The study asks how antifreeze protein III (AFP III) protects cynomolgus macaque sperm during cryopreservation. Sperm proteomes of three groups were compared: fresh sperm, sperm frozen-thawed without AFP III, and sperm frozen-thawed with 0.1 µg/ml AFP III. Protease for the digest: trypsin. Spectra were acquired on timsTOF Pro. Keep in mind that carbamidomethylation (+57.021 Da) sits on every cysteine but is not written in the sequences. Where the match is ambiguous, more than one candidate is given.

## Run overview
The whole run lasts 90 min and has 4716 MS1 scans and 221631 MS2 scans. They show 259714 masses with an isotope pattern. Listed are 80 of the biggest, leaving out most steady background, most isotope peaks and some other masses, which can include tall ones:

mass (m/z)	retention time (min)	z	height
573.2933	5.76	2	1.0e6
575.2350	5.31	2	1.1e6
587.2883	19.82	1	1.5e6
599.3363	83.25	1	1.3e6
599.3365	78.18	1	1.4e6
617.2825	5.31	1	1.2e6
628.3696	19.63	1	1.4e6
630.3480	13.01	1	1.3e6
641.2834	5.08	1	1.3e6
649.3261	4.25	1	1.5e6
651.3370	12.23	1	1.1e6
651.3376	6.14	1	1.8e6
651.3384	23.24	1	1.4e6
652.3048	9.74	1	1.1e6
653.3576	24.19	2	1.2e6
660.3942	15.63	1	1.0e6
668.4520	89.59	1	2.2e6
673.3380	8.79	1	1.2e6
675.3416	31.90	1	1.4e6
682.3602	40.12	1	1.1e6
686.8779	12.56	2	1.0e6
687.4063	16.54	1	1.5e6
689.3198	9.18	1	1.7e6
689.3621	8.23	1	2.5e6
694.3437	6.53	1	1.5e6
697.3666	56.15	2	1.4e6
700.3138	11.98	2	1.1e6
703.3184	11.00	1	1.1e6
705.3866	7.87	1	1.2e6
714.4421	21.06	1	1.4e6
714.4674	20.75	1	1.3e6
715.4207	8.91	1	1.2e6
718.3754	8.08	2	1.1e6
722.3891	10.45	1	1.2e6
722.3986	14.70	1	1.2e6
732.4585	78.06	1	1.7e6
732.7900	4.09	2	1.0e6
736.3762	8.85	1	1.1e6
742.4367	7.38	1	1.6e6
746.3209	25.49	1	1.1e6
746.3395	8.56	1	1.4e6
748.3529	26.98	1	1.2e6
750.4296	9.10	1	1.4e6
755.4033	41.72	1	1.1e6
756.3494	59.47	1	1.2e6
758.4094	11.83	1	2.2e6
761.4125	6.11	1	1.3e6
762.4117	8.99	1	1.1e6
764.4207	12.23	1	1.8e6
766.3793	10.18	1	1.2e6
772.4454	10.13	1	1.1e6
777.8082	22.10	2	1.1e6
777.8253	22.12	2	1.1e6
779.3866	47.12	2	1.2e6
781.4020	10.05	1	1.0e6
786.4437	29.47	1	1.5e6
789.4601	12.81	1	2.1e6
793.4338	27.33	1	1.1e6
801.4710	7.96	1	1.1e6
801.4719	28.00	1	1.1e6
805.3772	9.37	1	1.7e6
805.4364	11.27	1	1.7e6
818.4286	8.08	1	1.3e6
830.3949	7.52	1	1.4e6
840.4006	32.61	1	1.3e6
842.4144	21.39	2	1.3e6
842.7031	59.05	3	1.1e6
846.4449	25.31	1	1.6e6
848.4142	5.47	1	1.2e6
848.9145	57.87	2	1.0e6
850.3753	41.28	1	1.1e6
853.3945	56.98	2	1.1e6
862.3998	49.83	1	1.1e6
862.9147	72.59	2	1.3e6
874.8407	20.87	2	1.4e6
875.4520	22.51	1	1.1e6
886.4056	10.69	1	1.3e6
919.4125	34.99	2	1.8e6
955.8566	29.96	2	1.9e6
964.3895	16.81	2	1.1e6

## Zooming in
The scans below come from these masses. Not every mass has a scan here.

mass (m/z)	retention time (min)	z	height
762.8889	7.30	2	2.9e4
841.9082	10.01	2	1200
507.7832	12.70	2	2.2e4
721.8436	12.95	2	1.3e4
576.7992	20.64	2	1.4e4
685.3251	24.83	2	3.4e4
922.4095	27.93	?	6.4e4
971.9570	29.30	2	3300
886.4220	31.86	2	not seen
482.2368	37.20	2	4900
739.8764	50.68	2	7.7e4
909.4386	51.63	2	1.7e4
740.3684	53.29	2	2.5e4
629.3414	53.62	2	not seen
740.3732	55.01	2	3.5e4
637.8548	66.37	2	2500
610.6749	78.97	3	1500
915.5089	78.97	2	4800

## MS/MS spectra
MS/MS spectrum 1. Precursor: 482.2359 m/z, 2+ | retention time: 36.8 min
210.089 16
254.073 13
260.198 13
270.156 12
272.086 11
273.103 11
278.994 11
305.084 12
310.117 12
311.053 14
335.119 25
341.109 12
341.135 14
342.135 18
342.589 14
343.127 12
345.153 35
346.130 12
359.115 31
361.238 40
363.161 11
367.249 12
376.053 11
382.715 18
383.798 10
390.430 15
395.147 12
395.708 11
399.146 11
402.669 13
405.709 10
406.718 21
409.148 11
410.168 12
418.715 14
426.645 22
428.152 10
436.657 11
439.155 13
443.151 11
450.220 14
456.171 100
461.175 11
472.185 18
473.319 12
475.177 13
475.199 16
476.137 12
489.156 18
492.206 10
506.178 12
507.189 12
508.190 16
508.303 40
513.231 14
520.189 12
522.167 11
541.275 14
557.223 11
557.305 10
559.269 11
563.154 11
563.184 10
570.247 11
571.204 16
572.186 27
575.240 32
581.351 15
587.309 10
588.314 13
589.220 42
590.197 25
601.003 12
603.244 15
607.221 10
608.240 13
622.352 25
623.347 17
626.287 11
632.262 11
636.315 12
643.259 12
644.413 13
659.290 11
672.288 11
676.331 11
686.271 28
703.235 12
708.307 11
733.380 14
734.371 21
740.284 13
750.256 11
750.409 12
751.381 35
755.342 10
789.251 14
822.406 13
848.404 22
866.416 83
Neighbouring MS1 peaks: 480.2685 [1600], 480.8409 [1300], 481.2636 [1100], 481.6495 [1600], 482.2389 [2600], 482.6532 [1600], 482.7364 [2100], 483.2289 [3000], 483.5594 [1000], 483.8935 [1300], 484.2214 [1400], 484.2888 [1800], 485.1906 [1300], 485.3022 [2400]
Candidate sequences:
1. PDENFTLK 95%
What each peak is: 260.198 [y2]; 361.238 [y3]; 508.303 [y4]; 622.352 [y5]; 866.416 [y7]; 342.135 [b3]; 456.171 [b4]; 603.244 [b5]; 733.380 [y6-18]; 734.371 [y6-17]; 848.404 [y7-18]; 686.271 [b6-18]; 575.240 [a5]; 492.206 [int. ENFT]

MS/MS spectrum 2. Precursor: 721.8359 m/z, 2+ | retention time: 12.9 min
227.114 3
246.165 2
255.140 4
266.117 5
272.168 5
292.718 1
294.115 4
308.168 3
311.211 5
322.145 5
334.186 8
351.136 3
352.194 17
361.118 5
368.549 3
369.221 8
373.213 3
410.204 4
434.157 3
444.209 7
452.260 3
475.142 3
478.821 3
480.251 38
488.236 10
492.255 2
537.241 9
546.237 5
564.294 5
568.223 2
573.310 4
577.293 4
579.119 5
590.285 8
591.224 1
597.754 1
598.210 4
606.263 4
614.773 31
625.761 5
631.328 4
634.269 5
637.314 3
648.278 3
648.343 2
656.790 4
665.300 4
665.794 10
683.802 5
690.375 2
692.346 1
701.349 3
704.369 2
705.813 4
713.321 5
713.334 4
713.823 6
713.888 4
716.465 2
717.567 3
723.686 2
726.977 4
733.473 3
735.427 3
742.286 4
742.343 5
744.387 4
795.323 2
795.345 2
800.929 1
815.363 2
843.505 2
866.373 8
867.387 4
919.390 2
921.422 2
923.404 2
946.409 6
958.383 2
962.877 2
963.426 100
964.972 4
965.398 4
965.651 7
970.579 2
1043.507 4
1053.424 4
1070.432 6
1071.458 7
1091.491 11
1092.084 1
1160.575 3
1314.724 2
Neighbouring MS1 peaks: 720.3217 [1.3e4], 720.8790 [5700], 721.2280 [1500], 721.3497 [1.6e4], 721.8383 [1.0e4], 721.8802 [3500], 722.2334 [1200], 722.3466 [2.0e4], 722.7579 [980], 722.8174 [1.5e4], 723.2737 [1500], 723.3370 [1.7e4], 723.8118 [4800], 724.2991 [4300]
Candidate sequences:
1. LTHQPACFDTPR 99%
What each peak is: 272.168 [y2]; 373.213 [y3]; 488.236 [y4]; 795.345 [y6]; 866.373 [y7]; 963.426 [y8]; 1091.491 [y9]; 546.237 [y9^2+]; 614.773 [y10^2+]; 665.300 [y11^2+]; 352.194 [b3]; 480.251 [b4]; 577.293 [b5]; 648.343 [b6]; 255.140 [y2-17]; 946.409 [y8-17]; 537.241 [y9-18^2+]; 606.263 [y10-17^2+]; 656.790 [y11-17^2+]; 334.186 [b3-18]; 631.328 [b6-17]; 1053.424 [b9-17]; 452.260 [a4]; 713.334 [p-17^2+]

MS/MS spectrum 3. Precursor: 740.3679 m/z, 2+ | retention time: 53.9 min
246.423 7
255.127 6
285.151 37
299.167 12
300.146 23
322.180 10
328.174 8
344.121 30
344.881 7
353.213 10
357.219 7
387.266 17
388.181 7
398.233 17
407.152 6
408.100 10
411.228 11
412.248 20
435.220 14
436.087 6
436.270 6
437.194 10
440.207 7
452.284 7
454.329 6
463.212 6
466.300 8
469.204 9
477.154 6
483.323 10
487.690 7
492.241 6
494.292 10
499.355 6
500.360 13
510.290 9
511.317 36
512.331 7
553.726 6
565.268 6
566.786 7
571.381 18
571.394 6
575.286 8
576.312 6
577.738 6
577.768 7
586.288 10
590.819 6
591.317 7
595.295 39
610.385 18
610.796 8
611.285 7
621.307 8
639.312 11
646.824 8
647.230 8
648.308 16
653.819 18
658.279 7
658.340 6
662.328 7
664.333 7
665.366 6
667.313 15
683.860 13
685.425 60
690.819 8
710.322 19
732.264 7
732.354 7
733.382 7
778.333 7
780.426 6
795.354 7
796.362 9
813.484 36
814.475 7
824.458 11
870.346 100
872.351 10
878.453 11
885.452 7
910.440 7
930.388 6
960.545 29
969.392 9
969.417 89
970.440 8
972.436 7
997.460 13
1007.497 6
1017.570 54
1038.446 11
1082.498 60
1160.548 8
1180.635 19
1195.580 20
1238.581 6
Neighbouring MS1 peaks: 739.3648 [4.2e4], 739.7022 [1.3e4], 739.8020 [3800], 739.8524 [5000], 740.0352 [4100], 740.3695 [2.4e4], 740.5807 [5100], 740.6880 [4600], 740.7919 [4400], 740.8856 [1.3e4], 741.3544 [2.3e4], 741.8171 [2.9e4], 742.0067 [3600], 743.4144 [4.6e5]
Candidate sequences:
1. VGQLLVCN[Deamidated]CIFR 99%
What each peak is: 322.180 [y2]; 595.295 [y4]; 710.322 [y5]; 870.346 [y6]; 969.417 [y7]; 1082.498 [y8]; 1195.580 [y9]; 662.328 [y10^2+]; 285.151 [b3]; 398.233 [b4]; 511.317 [b5]; 610.385 [b6]; 653.819 [y10-17^2+]; 494.292 [b5-17]; 483.323 [a5]; 299.167 [int. GQL]; 412.248 [int. GQLL]; 436.087 [int. CN[Deamidated]C]

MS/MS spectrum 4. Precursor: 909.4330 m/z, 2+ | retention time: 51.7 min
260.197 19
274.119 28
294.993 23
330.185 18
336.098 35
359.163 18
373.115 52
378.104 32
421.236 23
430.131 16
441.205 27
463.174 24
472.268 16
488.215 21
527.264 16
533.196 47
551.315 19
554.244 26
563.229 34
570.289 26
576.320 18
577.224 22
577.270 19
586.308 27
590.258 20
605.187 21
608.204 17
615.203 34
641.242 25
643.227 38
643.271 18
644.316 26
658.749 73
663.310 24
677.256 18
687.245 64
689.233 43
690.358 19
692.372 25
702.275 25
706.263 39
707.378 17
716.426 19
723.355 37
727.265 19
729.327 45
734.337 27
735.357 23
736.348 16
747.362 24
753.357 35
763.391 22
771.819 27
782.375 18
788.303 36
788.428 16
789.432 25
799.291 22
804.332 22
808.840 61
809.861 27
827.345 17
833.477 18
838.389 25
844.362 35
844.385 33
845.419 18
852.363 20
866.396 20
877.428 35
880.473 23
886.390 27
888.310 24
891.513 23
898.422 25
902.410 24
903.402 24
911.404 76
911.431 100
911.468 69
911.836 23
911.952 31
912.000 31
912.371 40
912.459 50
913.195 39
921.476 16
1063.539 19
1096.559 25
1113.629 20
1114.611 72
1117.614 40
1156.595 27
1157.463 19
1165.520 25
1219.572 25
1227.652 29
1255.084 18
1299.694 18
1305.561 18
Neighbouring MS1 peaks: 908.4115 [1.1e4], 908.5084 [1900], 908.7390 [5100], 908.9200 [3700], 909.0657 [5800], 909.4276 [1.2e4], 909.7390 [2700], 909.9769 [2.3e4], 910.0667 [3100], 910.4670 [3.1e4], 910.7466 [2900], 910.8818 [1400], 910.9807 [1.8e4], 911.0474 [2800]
Candidate sequences:
1. ENM[Oxidation]AGWPQVVSEDIVK 90%
What each peak is: 690.358 [y6]; 789.432 [y7]; 1113.629 [y10]; 1299.694 [y11]; 586.308 [y5-17]; 373.115 [b3-18]; 687.245 [b6-18]; 912.371 [b8-18]

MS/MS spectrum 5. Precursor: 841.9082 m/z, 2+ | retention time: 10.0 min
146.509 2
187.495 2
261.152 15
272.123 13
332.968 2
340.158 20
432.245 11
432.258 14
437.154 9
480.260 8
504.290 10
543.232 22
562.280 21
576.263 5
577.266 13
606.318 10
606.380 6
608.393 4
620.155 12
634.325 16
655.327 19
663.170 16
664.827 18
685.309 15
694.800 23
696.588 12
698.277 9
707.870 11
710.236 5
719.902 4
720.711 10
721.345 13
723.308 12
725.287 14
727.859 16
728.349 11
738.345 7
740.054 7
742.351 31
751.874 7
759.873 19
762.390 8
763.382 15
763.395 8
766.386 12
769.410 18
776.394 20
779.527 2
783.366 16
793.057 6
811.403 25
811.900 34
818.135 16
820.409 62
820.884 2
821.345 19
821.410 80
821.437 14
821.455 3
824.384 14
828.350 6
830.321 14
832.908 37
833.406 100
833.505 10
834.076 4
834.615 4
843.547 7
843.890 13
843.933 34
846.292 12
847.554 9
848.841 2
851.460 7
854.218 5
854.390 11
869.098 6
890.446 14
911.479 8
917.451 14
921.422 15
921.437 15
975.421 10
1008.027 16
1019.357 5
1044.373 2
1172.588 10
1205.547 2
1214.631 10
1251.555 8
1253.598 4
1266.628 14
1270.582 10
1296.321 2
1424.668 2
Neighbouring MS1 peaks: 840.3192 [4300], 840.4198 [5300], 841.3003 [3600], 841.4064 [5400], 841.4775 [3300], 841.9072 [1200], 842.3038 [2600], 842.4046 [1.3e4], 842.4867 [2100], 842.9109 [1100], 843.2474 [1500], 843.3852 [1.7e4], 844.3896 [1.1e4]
Candidate sequences:
1. EVQDAHIQQMAK[Carbamyl]NK 60%
2. EVQDAHIQQMAKNK[Carbamyl] 30%
What each peak is (top candidate): 261.152 [y2]; 432.258 [y3]; 634.325 [y5]; 762.390 [y6]; 890.446 [y7]; 606.318 [y10^2+]; 727.859 [y12^2+]; 543.232 [b5]; 921.437 [b8]; 1251.555 [b11]; 562.280 [y9-17^2+]; 655.327 [y11-17^2+]; 759.873 [b13-18^2+]; 832.908 [p-18^2+]; 833.406 [p-17^2+]

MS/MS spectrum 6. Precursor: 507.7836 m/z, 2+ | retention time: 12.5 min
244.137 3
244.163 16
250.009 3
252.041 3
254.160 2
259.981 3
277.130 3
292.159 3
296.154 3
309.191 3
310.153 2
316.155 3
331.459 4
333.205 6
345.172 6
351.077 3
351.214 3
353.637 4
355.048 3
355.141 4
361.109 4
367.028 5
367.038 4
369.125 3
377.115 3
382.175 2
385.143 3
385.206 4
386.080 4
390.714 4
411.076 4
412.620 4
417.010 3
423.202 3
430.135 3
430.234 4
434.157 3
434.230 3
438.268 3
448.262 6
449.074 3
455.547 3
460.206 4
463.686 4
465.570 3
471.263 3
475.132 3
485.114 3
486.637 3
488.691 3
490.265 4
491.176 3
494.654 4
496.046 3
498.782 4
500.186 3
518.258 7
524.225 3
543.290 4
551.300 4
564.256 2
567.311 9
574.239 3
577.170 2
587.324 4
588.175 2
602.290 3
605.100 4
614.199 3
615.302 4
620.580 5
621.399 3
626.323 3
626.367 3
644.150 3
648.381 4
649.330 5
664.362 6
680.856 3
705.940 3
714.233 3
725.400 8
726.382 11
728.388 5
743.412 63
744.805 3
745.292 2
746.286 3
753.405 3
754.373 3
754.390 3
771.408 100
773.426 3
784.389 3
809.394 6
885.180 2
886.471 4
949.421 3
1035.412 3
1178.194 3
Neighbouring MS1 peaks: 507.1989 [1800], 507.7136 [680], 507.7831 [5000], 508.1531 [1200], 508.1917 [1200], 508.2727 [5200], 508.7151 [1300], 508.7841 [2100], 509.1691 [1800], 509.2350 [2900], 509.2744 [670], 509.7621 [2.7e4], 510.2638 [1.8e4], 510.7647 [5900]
Candidate sequences:
1. RPPPPPEPK 85%
What each peak is: 244.163 [y2]; 567.311 [y5]; 664.362 [y6]; 254.160 [b2]; 351.214 [b3]; 448.262 [b4]; 771.408 [b7]; 743.412 [y7-18]; 333.205 [b3-18]; 753.405 [b7-18]; 754.390 [b7-17]; 498.782 [p-18^2+]; 518.258 [int. PPPPE]

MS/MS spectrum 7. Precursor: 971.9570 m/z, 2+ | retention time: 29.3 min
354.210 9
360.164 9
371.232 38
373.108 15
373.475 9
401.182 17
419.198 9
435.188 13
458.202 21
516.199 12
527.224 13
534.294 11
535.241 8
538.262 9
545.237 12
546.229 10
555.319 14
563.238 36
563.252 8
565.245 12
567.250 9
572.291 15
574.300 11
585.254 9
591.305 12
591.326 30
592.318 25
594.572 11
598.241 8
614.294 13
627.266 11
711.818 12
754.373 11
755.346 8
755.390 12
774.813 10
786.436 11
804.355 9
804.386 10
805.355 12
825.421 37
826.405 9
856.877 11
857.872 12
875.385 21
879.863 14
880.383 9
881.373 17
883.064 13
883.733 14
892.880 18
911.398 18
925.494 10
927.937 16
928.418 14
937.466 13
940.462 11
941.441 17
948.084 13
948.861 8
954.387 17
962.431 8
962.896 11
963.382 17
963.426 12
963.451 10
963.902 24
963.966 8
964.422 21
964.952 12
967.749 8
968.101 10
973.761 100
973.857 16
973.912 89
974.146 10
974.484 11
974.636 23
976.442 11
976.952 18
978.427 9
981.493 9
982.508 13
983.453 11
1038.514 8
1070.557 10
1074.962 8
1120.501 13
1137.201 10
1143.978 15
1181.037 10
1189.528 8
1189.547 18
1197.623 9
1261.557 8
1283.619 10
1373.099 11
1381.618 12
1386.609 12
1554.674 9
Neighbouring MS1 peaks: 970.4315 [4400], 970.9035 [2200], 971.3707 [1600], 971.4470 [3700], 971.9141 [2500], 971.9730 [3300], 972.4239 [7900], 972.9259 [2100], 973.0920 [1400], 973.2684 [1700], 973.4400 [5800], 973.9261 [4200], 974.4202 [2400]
Candidate sequences:
1. LGM[Oxidation]TGSPSGASGVAYGYPVR 99%
What each peak is: 534.294 [y4]; 591.326 [y5]; 754.373 [y6]; 825.421 [y7]; 1283.619 [y13]; 419.198 [b4]; 563.252 [b6]; 804.355 [b9]; 875.385 [b10]; 962.431 [b11]; 1189.547 [b14]; 354.210 [y3-17]; 574.300 [y5-17]; 804.386 [y17-18^2+]; 401.182 [b4-18]; 458.202 [b5-18]; 545.237 [b6-18]; 1554.674 [b17-18]; 963.451 [p-17^2+]

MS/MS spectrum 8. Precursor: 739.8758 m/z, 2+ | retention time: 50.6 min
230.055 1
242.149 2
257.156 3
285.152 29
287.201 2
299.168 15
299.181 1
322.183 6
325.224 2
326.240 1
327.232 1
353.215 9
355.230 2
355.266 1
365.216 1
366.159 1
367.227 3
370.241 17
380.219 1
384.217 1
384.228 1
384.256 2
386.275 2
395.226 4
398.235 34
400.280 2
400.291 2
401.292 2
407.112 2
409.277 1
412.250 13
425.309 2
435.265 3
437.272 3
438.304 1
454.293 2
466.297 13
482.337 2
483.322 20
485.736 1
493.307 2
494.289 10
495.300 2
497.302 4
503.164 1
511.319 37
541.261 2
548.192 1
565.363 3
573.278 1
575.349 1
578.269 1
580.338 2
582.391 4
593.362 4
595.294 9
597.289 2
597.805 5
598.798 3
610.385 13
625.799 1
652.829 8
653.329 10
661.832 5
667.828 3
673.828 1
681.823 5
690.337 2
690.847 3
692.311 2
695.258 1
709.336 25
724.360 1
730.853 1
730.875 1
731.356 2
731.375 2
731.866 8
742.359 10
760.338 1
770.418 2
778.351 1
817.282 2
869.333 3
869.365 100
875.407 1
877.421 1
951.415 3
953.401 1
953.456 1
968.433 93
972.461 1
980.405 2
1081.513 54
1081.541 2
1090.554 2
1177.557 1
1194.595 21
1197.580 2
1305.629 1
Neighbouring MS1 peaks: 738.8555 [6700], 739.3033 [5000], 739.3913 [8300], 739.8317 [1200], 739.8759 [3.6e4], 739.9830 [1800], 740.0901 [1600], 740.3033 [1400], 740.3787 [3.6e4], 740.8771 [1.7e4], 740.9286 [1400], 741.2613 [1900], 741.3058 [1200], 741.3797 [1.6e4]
Relative to scan 3, the neutral mass is about 0.98 Da lighter. Recurring here: that scan's b3, b4, b5, b6, y2 and y4. Shifted by that mass: that scan's y5 to 709.336, y6 to 869.365, y7 to 968.433, y8 to 1081.513, y9 to 1194.595.
Candidate sequences:
1. VGQLLVCNCIFR 99%
What each peak is: 322.183 [y2]; 435.265 [y3]; 595.294 [y4]; 709.336 [y5]; 869.365 [y6]; 968.433 [y7]; 1081.513 [y8]; 541.261 [y8^2+]; 1194.595 [y9]; 597.805 [y9^2+]; 661.832 [y10^2+]; 690.337 [y11^2+]; 285.152 [b3]; 398.235 [b4]; 511.319 [b5]; 610.385 [b6]; 770.418 [b7]; 578.269 [y4-17]; 692.311 [y5-17]; 951.415 [y7-17]; 1305.629 [y10-17]; 681.823 [y11-17^2+]; 493.307 [b5-18]; 494.289 [b5-17]; 593.362 [b6-17]; 257.156 [a3]; 370.241 [a4]; 483.322 [a5]; 582.391 [a6]; 730.875 [p-18^2+]; 731.356 [p-17^2+]; 242.149 [int. QL]; 299.168 [int. GQL]; 326.240 [int. LLV]; 355.230 [int. QLL]; 412.250 [int. GQLL]; 548.192 [int. CNCI]; 731.375 [p-18^2+ isotope]

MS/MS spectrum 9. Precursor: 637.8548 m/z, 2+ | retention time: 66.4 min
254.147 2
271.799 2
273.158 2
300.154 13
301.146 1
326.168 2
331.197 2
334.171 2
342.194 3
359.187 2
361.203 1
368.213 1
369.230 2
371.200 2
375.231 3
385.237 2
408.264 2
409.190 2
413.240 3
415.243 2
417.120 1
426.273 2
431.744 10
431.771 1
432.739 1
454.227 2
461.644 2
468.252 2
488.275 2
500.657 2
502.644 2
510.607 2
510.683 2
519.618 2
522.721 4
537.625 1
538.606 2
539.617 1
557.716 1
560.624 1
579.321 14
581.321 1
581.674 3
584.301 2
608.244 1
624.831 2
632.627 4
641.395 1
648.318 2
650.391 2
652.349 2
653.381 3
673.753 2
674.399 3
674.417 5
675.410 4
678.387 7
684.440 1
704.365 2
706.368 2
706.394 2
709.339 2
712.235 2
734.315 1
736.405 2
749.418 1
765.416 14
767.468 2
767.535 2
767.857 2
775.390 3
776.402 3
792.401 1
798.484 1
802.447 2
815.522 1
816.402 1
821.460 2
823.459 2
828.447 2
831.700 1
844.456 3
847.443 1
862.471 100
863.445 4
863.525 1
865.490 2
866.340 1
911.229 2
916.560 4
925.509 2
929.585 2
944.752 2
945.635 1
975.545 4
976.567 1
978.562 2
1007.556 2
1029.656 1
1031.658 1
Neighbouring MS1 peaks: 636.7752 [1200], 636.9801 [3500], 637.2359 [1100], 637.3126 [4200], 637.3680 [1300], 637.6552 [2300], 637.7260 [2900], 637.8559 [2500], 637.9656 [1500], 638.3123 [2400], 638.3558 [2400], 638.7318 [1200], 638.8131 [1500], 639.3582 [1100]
Candidate sequences:
1. ADLLPSVFGSLR 99%
What each peak is: 375.231 [y3]; 579.321 [y5]; 678.387 [y6]; 765.416 [y7]; 862.471 [y8]; 431.744 [y8^2+]; 975.545 [y9]; 488.275 [y9^2+]; 300.154 [b3]; 413.240 [b4]; 844.456 [y8-18]; 334.171 [int. SVF]

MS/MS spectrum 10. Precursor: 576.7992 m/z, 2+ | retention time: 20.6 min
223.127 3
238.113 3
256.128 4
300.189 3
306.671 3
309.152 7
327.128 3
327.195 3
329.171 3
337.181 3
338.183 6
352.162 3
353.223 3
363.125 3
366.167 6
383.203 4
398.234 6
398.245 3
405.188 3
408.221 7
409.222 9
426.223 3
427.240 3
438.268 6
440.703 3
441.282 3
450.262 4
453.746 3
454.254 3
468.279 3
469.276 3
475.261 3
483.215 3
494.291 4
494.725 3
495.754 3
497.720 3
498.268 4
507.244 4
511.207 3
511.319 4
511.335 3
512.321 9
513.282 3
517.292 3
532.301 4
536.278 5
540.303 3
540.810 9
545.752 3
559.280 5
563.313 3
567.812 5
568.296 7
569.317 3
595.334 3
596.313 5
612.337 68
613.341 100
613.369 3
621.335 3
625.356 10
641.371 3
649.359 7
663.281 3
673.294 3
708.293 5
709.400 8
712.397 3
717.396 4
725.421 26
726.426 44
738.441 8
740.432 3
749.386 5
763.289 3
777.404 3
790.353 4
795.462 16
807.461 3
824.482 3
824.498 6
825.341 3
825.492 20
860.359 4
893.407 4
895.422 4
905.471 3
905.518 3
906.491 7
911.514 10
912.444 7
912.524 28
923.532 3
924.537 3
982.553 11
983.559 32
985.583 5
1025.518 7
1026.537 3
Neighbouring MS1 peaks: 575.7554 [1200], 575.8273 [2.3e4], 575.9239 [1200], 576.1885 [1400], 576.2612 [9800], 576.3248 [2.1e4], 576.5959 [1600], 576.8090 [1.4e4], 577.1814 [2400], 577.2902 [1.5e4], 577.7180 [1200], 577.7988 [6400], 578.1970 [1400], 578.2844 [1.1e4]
Candidate sequences:
1. DNQGLDHLIK 90%
What each peak is: 625.356 [y5]; 738.441 [y6]; 795.462 [y7]; 398.245 [y7^2+]; 923.532 [y8]; 893.407 [b8]; 905.518 [y8-18]; 906.491 [y8-17]; 453.746 [y8-17^2+]; 511.207 [b5-17]; 763.289 [b7-17]; 568.296 [p-17^2+]; 924.537 [y8 isotope]

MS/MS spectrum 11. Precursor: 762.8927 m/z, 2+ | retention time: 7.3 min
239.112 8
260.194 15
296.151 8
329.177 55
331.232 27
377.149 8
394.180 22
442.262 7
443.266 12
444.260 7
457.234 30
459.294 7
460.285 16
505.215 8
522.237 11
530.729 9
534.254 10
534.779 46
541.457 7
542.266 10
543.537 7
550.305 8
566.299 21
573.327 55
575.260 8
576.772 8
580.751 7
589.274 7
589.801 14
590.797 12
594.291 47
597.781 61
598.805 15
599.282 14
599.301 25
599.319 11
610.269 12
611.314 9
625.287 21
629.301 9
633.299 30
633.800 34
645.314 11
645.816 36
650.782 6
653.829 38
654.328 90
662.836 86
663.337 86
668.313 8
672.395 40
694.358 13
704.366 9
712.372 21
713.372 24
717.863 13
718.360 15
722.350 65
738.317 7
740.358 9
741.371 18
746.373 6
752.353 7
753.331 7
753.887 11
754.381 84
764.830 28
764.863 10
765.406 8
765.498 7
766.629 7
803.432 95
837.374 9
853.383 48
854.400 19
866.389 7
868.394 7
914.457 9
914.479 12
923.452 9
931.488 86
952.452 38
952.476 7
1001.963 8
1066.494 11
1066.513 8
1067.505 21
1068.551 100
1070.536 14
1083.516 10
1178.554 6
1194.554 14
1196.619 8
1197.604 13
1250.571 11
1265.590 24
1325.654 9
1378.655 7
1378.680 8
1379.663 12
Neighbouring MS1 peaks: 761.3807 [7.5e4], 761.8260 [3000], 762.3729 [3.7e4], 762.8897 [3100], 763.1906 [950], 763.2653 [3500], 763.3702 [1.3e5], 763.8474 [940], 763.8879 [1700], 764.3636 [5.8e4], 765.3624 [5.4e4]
Candidate sequences:
1. TVQQHQMVNQALK 99%
What each peak is: 260.194 [y2]; 331.232 [y3]; 459.294 [y4]; 573.327 [y5]; 672.395 [y6]; 803.432 [y7]; 931.488 [y8]; 1068.551 [y9]; 534.779 [y9^2+]; 1196.619 [y10]; 598.805 [y10^2+]; 662.836 [y11^2+]; 712.372 [y12^2+]; 329.177 [b3]; 457.234 [b4]; 594.291 [b5]; 722.350 [b6]; 853.383 [b7]; 952.452 [b8]; 1066.513 [b9]; 1194.554 [b10]; 597.781 [b10^2+]; 1265.590 [b11]; 633.299 [b11^2+]; 1378.680 [b12]; 442.262 [y4-17]; 914.479 [y8-17]; 654.328 [y11-17^2+]; 589.274 [b10-17^2+]; 566.299 [a5]; 694.358 [a6]; 753.887 [p-18^2+]; 754.381 [p-17^2+]; 394.180 [int. QQH]; 522.237 [int. QQHQ]; 633.800 [b11^2+ isotope]; 663.337 [y11^2+ isotope]

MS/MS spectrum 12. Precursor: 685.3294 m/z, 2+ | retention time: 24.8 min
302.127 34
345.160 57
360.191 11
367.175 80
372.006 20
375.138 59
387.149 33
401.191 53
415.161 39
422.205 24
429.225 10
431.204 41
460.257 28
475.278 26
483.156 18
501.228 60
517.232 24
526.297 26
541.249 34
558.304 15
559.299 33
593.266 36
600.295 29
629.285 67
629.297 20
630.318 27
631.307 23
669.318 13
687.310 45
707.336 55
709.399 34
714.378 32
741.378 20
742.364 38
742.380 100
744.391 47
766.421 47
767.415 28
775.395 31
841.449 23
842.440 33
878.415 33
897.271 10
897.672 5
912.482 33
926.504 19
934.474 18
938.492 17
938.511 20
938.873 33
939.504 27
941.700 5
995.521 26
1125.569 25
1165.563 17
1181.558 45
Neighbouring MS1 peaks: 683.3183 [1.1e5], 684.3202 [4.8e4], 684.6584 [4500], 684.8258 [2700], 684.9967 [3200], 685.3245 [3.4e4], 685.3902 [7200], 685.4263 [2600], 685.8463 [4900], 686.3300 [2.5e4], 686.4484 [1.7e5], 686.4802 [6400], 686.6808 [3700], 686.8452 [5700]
Candidate sequences:
1. STGEGPVIYVHPN 99%
What each peak is: 367.175 [y3]; 629.297 [y5]; 742.380 [y6]; 841.449 [y7]; 938.511 [y8]; 995.521 [y9]; 741.378 [b8]

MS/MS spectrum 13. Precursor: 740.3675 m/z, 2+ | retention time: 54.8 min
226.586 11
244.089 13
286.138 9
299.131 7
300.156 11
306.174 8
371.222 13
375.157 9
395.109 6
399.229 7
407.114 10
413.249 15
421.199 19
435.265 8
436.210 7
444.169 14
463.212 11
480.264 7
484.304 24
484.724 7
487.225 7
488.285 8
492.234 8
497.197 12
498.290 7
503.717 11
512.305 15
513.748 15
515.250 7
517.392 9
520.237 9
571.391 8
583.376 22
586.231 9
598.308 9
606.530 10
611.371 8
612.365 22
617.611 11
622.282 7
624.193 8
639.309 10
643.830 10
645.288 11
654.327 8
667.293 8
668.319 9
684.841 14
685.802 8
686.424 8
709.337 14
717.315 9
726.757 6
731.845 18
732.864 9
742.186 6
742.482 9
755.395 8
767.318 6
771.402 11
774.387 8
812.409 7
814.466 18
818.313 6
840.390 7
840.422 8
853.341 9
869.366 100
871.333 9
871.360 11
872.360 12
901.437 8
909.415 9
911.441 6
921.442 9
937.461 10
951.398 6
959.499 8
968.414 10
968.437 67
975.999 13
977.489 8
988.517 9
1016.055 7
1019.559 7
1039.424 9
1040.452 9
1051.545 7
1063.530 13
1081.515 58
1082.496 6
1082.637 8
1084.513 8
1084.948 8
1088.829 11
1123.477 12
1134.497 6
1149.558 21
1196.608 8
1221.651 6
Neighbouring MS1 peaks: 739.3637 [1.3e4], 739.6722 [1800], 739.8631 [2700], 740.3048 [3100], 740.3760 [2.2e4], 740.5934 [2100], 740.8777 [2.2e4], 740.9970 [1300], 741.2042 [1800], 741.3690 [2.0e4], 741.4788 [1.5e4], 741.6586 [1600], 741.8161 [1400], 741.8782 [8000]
Relative to scan 8, this peptide measures about 0.98 Da heavier. Recurring here: that scan's y3, y5, y6, y7 and y8. Moved by the same mass: scan 8's b3 to 286.138, b4 to 399.229, b5 to 512.305, b6 to 611.371, b7 to 771.402.
Candidate sequences:
1. VGQ[Deamidated]LLVCNCIFR 95%
What each peak is: 435.265 [y3]; 709.337 [y5]; 869.366 [y6]; 968.437 [y7]; 484.724 [y7^2+]; 1081.515 [y8]; 286.138 [b3]; 399.229 [b4]; 512.305 [b5]; 611.371 [b6]; 771.402 [b7]; 951.398 [y7-17]; 583.376 [a6]; 731.845 [p-17^2+]; 300.156 [int. GQ[Deamidated]L]

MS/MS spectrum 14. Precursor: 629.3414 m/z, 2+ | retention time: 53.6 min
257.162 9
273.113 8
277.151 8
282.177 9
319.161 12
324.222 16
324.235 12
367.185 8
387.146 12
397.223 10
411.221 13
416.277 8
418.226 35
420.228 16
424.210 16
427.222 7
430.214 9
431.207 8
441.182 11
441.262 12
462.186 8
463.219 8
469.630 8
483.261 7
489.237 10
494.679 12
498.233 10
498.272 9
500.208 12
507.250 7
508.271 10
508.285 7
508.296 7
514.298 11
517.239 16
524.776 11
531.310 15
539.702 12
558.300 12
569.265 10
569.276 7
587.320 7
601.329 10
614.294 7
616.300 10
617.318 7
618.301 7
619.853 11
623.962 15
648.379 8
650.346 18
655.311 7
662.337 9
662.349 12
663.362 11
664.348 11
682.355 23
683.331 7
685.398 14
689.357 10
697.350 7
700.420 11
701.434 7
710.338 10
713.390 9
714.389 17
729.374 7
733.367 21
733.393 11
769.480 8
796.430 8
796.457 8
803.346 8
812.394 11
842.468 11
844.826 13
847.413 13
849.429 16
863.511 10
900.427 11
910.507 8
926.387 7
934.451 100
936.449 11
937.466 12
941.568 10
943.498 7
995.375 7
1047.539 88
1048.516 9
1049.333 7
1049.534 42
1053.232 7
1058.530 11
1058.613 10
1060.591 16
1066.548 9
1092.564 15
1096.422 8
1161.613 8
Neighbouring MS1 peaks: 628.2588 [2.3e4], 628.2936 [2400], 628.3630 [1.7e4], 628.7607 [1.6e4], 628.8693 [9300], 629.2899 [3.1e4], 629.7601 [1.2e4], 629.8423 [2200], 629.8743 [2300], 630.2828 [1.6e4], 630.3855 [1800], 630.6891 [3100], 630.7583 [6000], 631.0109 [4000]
Candidate sequences:
1. PIISNAMLVGDK 99%
What each peak is: 319.161 [y3]; 418.226 [y4]; 531.310 [y5]; 662.349 [y6]; 733.393 [y7]; 847.413 [y8]; 424.210 [y8^2+]; 934.451 [y9]; 1047.539 [y10]; 324.222 [b3]; 508.271 [b5-17]; 710.338 [b7-17]

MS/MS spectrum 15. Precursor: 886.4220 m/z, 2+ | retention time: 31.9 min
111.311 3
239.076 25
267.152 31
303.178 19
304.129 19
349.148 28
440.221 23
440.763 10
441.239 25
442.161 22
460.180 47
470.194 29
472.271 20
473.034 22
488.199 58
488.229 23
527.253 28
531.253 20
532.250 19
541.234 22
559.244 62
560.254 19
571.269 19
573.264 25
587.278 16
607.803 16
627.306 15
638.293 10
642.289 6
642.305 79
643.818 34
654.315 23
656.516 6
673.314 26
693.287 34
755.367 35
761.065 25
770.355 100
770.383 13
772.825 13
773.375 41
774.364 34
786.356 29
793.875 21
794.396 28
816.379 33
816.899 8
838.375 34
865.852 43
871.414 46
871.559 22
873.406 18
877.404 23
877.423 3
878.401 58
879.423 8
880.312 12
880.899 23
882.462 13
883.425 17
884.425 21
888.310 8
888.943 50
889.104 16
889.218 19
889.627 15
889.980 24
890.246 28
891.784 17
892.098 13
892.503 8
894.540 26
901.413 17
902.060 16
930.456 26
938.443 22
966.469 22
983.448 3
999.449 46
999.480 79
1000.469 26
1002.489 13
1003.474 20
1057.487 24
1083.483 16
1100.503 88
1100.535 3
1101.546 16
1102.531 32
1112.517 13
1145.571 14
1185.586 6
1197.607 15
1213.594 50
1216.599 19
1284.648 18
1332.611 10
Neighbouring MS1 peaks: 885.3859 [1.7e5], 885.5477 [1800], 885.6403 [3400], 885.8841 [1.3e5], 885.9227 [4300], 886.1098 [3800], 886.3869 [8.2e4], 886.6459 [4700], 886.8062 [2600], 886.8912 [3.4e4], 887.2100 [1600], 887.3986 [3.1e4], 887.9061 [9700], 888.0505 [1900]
Candidate sequences:
1. VSWDALTQTQAMHQR 99%
What each peak is: 303.178 [y2]; 571.269 [y4]; 642.305 [y5]; 770.383 [y6]; 871.414 [y7]; 999.480 [y8]; 1100.535 [y9]; 1213.594 [y10]; 1284.648 [y11]; 559.244 [b5]; 773.375 [b7]; 1002.489 [b9]; 1332.611 [b12]; 1083.483 [y9-17]; 470.194 [b4-18]; 541.234 [b5-18]; 654.315 [b6-18]; 755.367 [b7-18]; 883.425 [b8-18]; 884.425 [b8-17]; 1112.517 [b10-18]; 531.253 [a5]; 877.423 [p-18^2+]; 460.180 [int. SWDA]

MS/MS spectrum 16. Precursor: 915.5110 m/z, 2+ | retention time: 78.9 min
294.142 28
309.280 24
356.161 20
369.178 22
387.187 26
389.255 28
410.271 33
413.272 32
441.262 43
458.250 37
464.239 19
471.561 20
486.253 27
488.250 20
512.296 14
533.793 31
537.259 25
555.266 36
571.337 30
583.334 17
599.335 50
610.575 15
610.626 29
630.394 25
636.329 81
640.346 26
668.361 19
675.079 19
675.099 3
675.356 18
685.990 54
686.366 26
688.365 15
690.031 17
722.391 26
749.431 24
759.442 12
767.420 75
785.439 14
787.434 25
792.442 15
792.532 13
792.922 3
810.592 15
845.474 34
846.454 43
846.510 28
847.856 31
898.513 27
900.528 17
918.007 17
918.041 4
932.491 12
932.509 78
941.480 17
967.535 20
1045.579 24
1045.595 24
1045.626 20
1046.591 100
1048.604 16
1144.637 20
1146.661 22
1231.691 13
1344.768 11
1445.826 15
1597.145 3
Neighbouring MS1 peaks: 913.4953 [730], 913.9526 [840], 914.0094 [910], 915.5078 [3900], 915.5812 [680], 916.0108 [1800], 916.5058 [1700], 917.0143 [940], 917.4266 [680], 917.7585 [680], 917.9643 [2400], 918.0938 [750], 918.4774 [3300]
Candidate sequences:
1. IDASVLSVISSQIQTIR 99%
What each peak is: 389.255 [y3]; 630.394 [y5]; 845.474 [y7]; 932.509 [y8]; 1045.595 [y9]; 1231.691 [y11]; 1344.768 [y12]; 387.187 [b4]; 486.253 [b5]; 599.335 [b6]; 686.366 [b7]; 785.439 [b8]; 898.513 [b9]; 458.250 [y8-17^2+]; 792.442 [y15-18^2+]; 369.178 [b4-18]; 668.361 [b7-18]; 767.420 [b8-18]; 967.535 [b10-18]; 571.337 [a6]; 413.272 [int. LSVI]

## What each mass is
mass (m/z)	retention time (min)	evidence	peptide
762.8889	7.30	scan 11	TVQQHQMVNQALK
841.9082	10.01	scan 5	EVQDAHIQQMAK[Carbamyl]NK (site uncertain)
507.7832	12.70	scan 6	RPPPPPEPK
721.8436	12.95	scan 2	LTHQPACFDTPR
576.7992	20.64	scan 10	DNQGLDHLIK
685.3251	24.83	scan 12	STGEGPVIYVHPN
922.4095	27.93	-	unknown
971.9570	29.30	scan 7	LGM[Oxidation]TGSPSGASGVAYGYPVR
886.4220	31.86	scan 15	VSWDALTQTQAMHQR
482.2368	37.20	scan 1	PDENFTLK
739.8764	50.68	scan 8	VGQLLVCNCIFR
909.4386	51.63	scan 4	ENM[Oxidation]AGWPQVVSEDIVK
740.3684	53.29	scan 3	VGQLLVCN[Deamidated]CIFR
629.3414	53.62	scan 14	PIISNAMLVGDK
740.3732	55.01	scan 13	VGQ[Deamidated]LLVCNCIFR
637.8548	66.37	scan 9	ADLLPSVFGSLR
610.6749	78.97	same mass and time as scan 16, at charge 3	IDASVLSVISSQIQTIR
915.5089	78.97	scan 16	IDASVLSVISSQIQTIR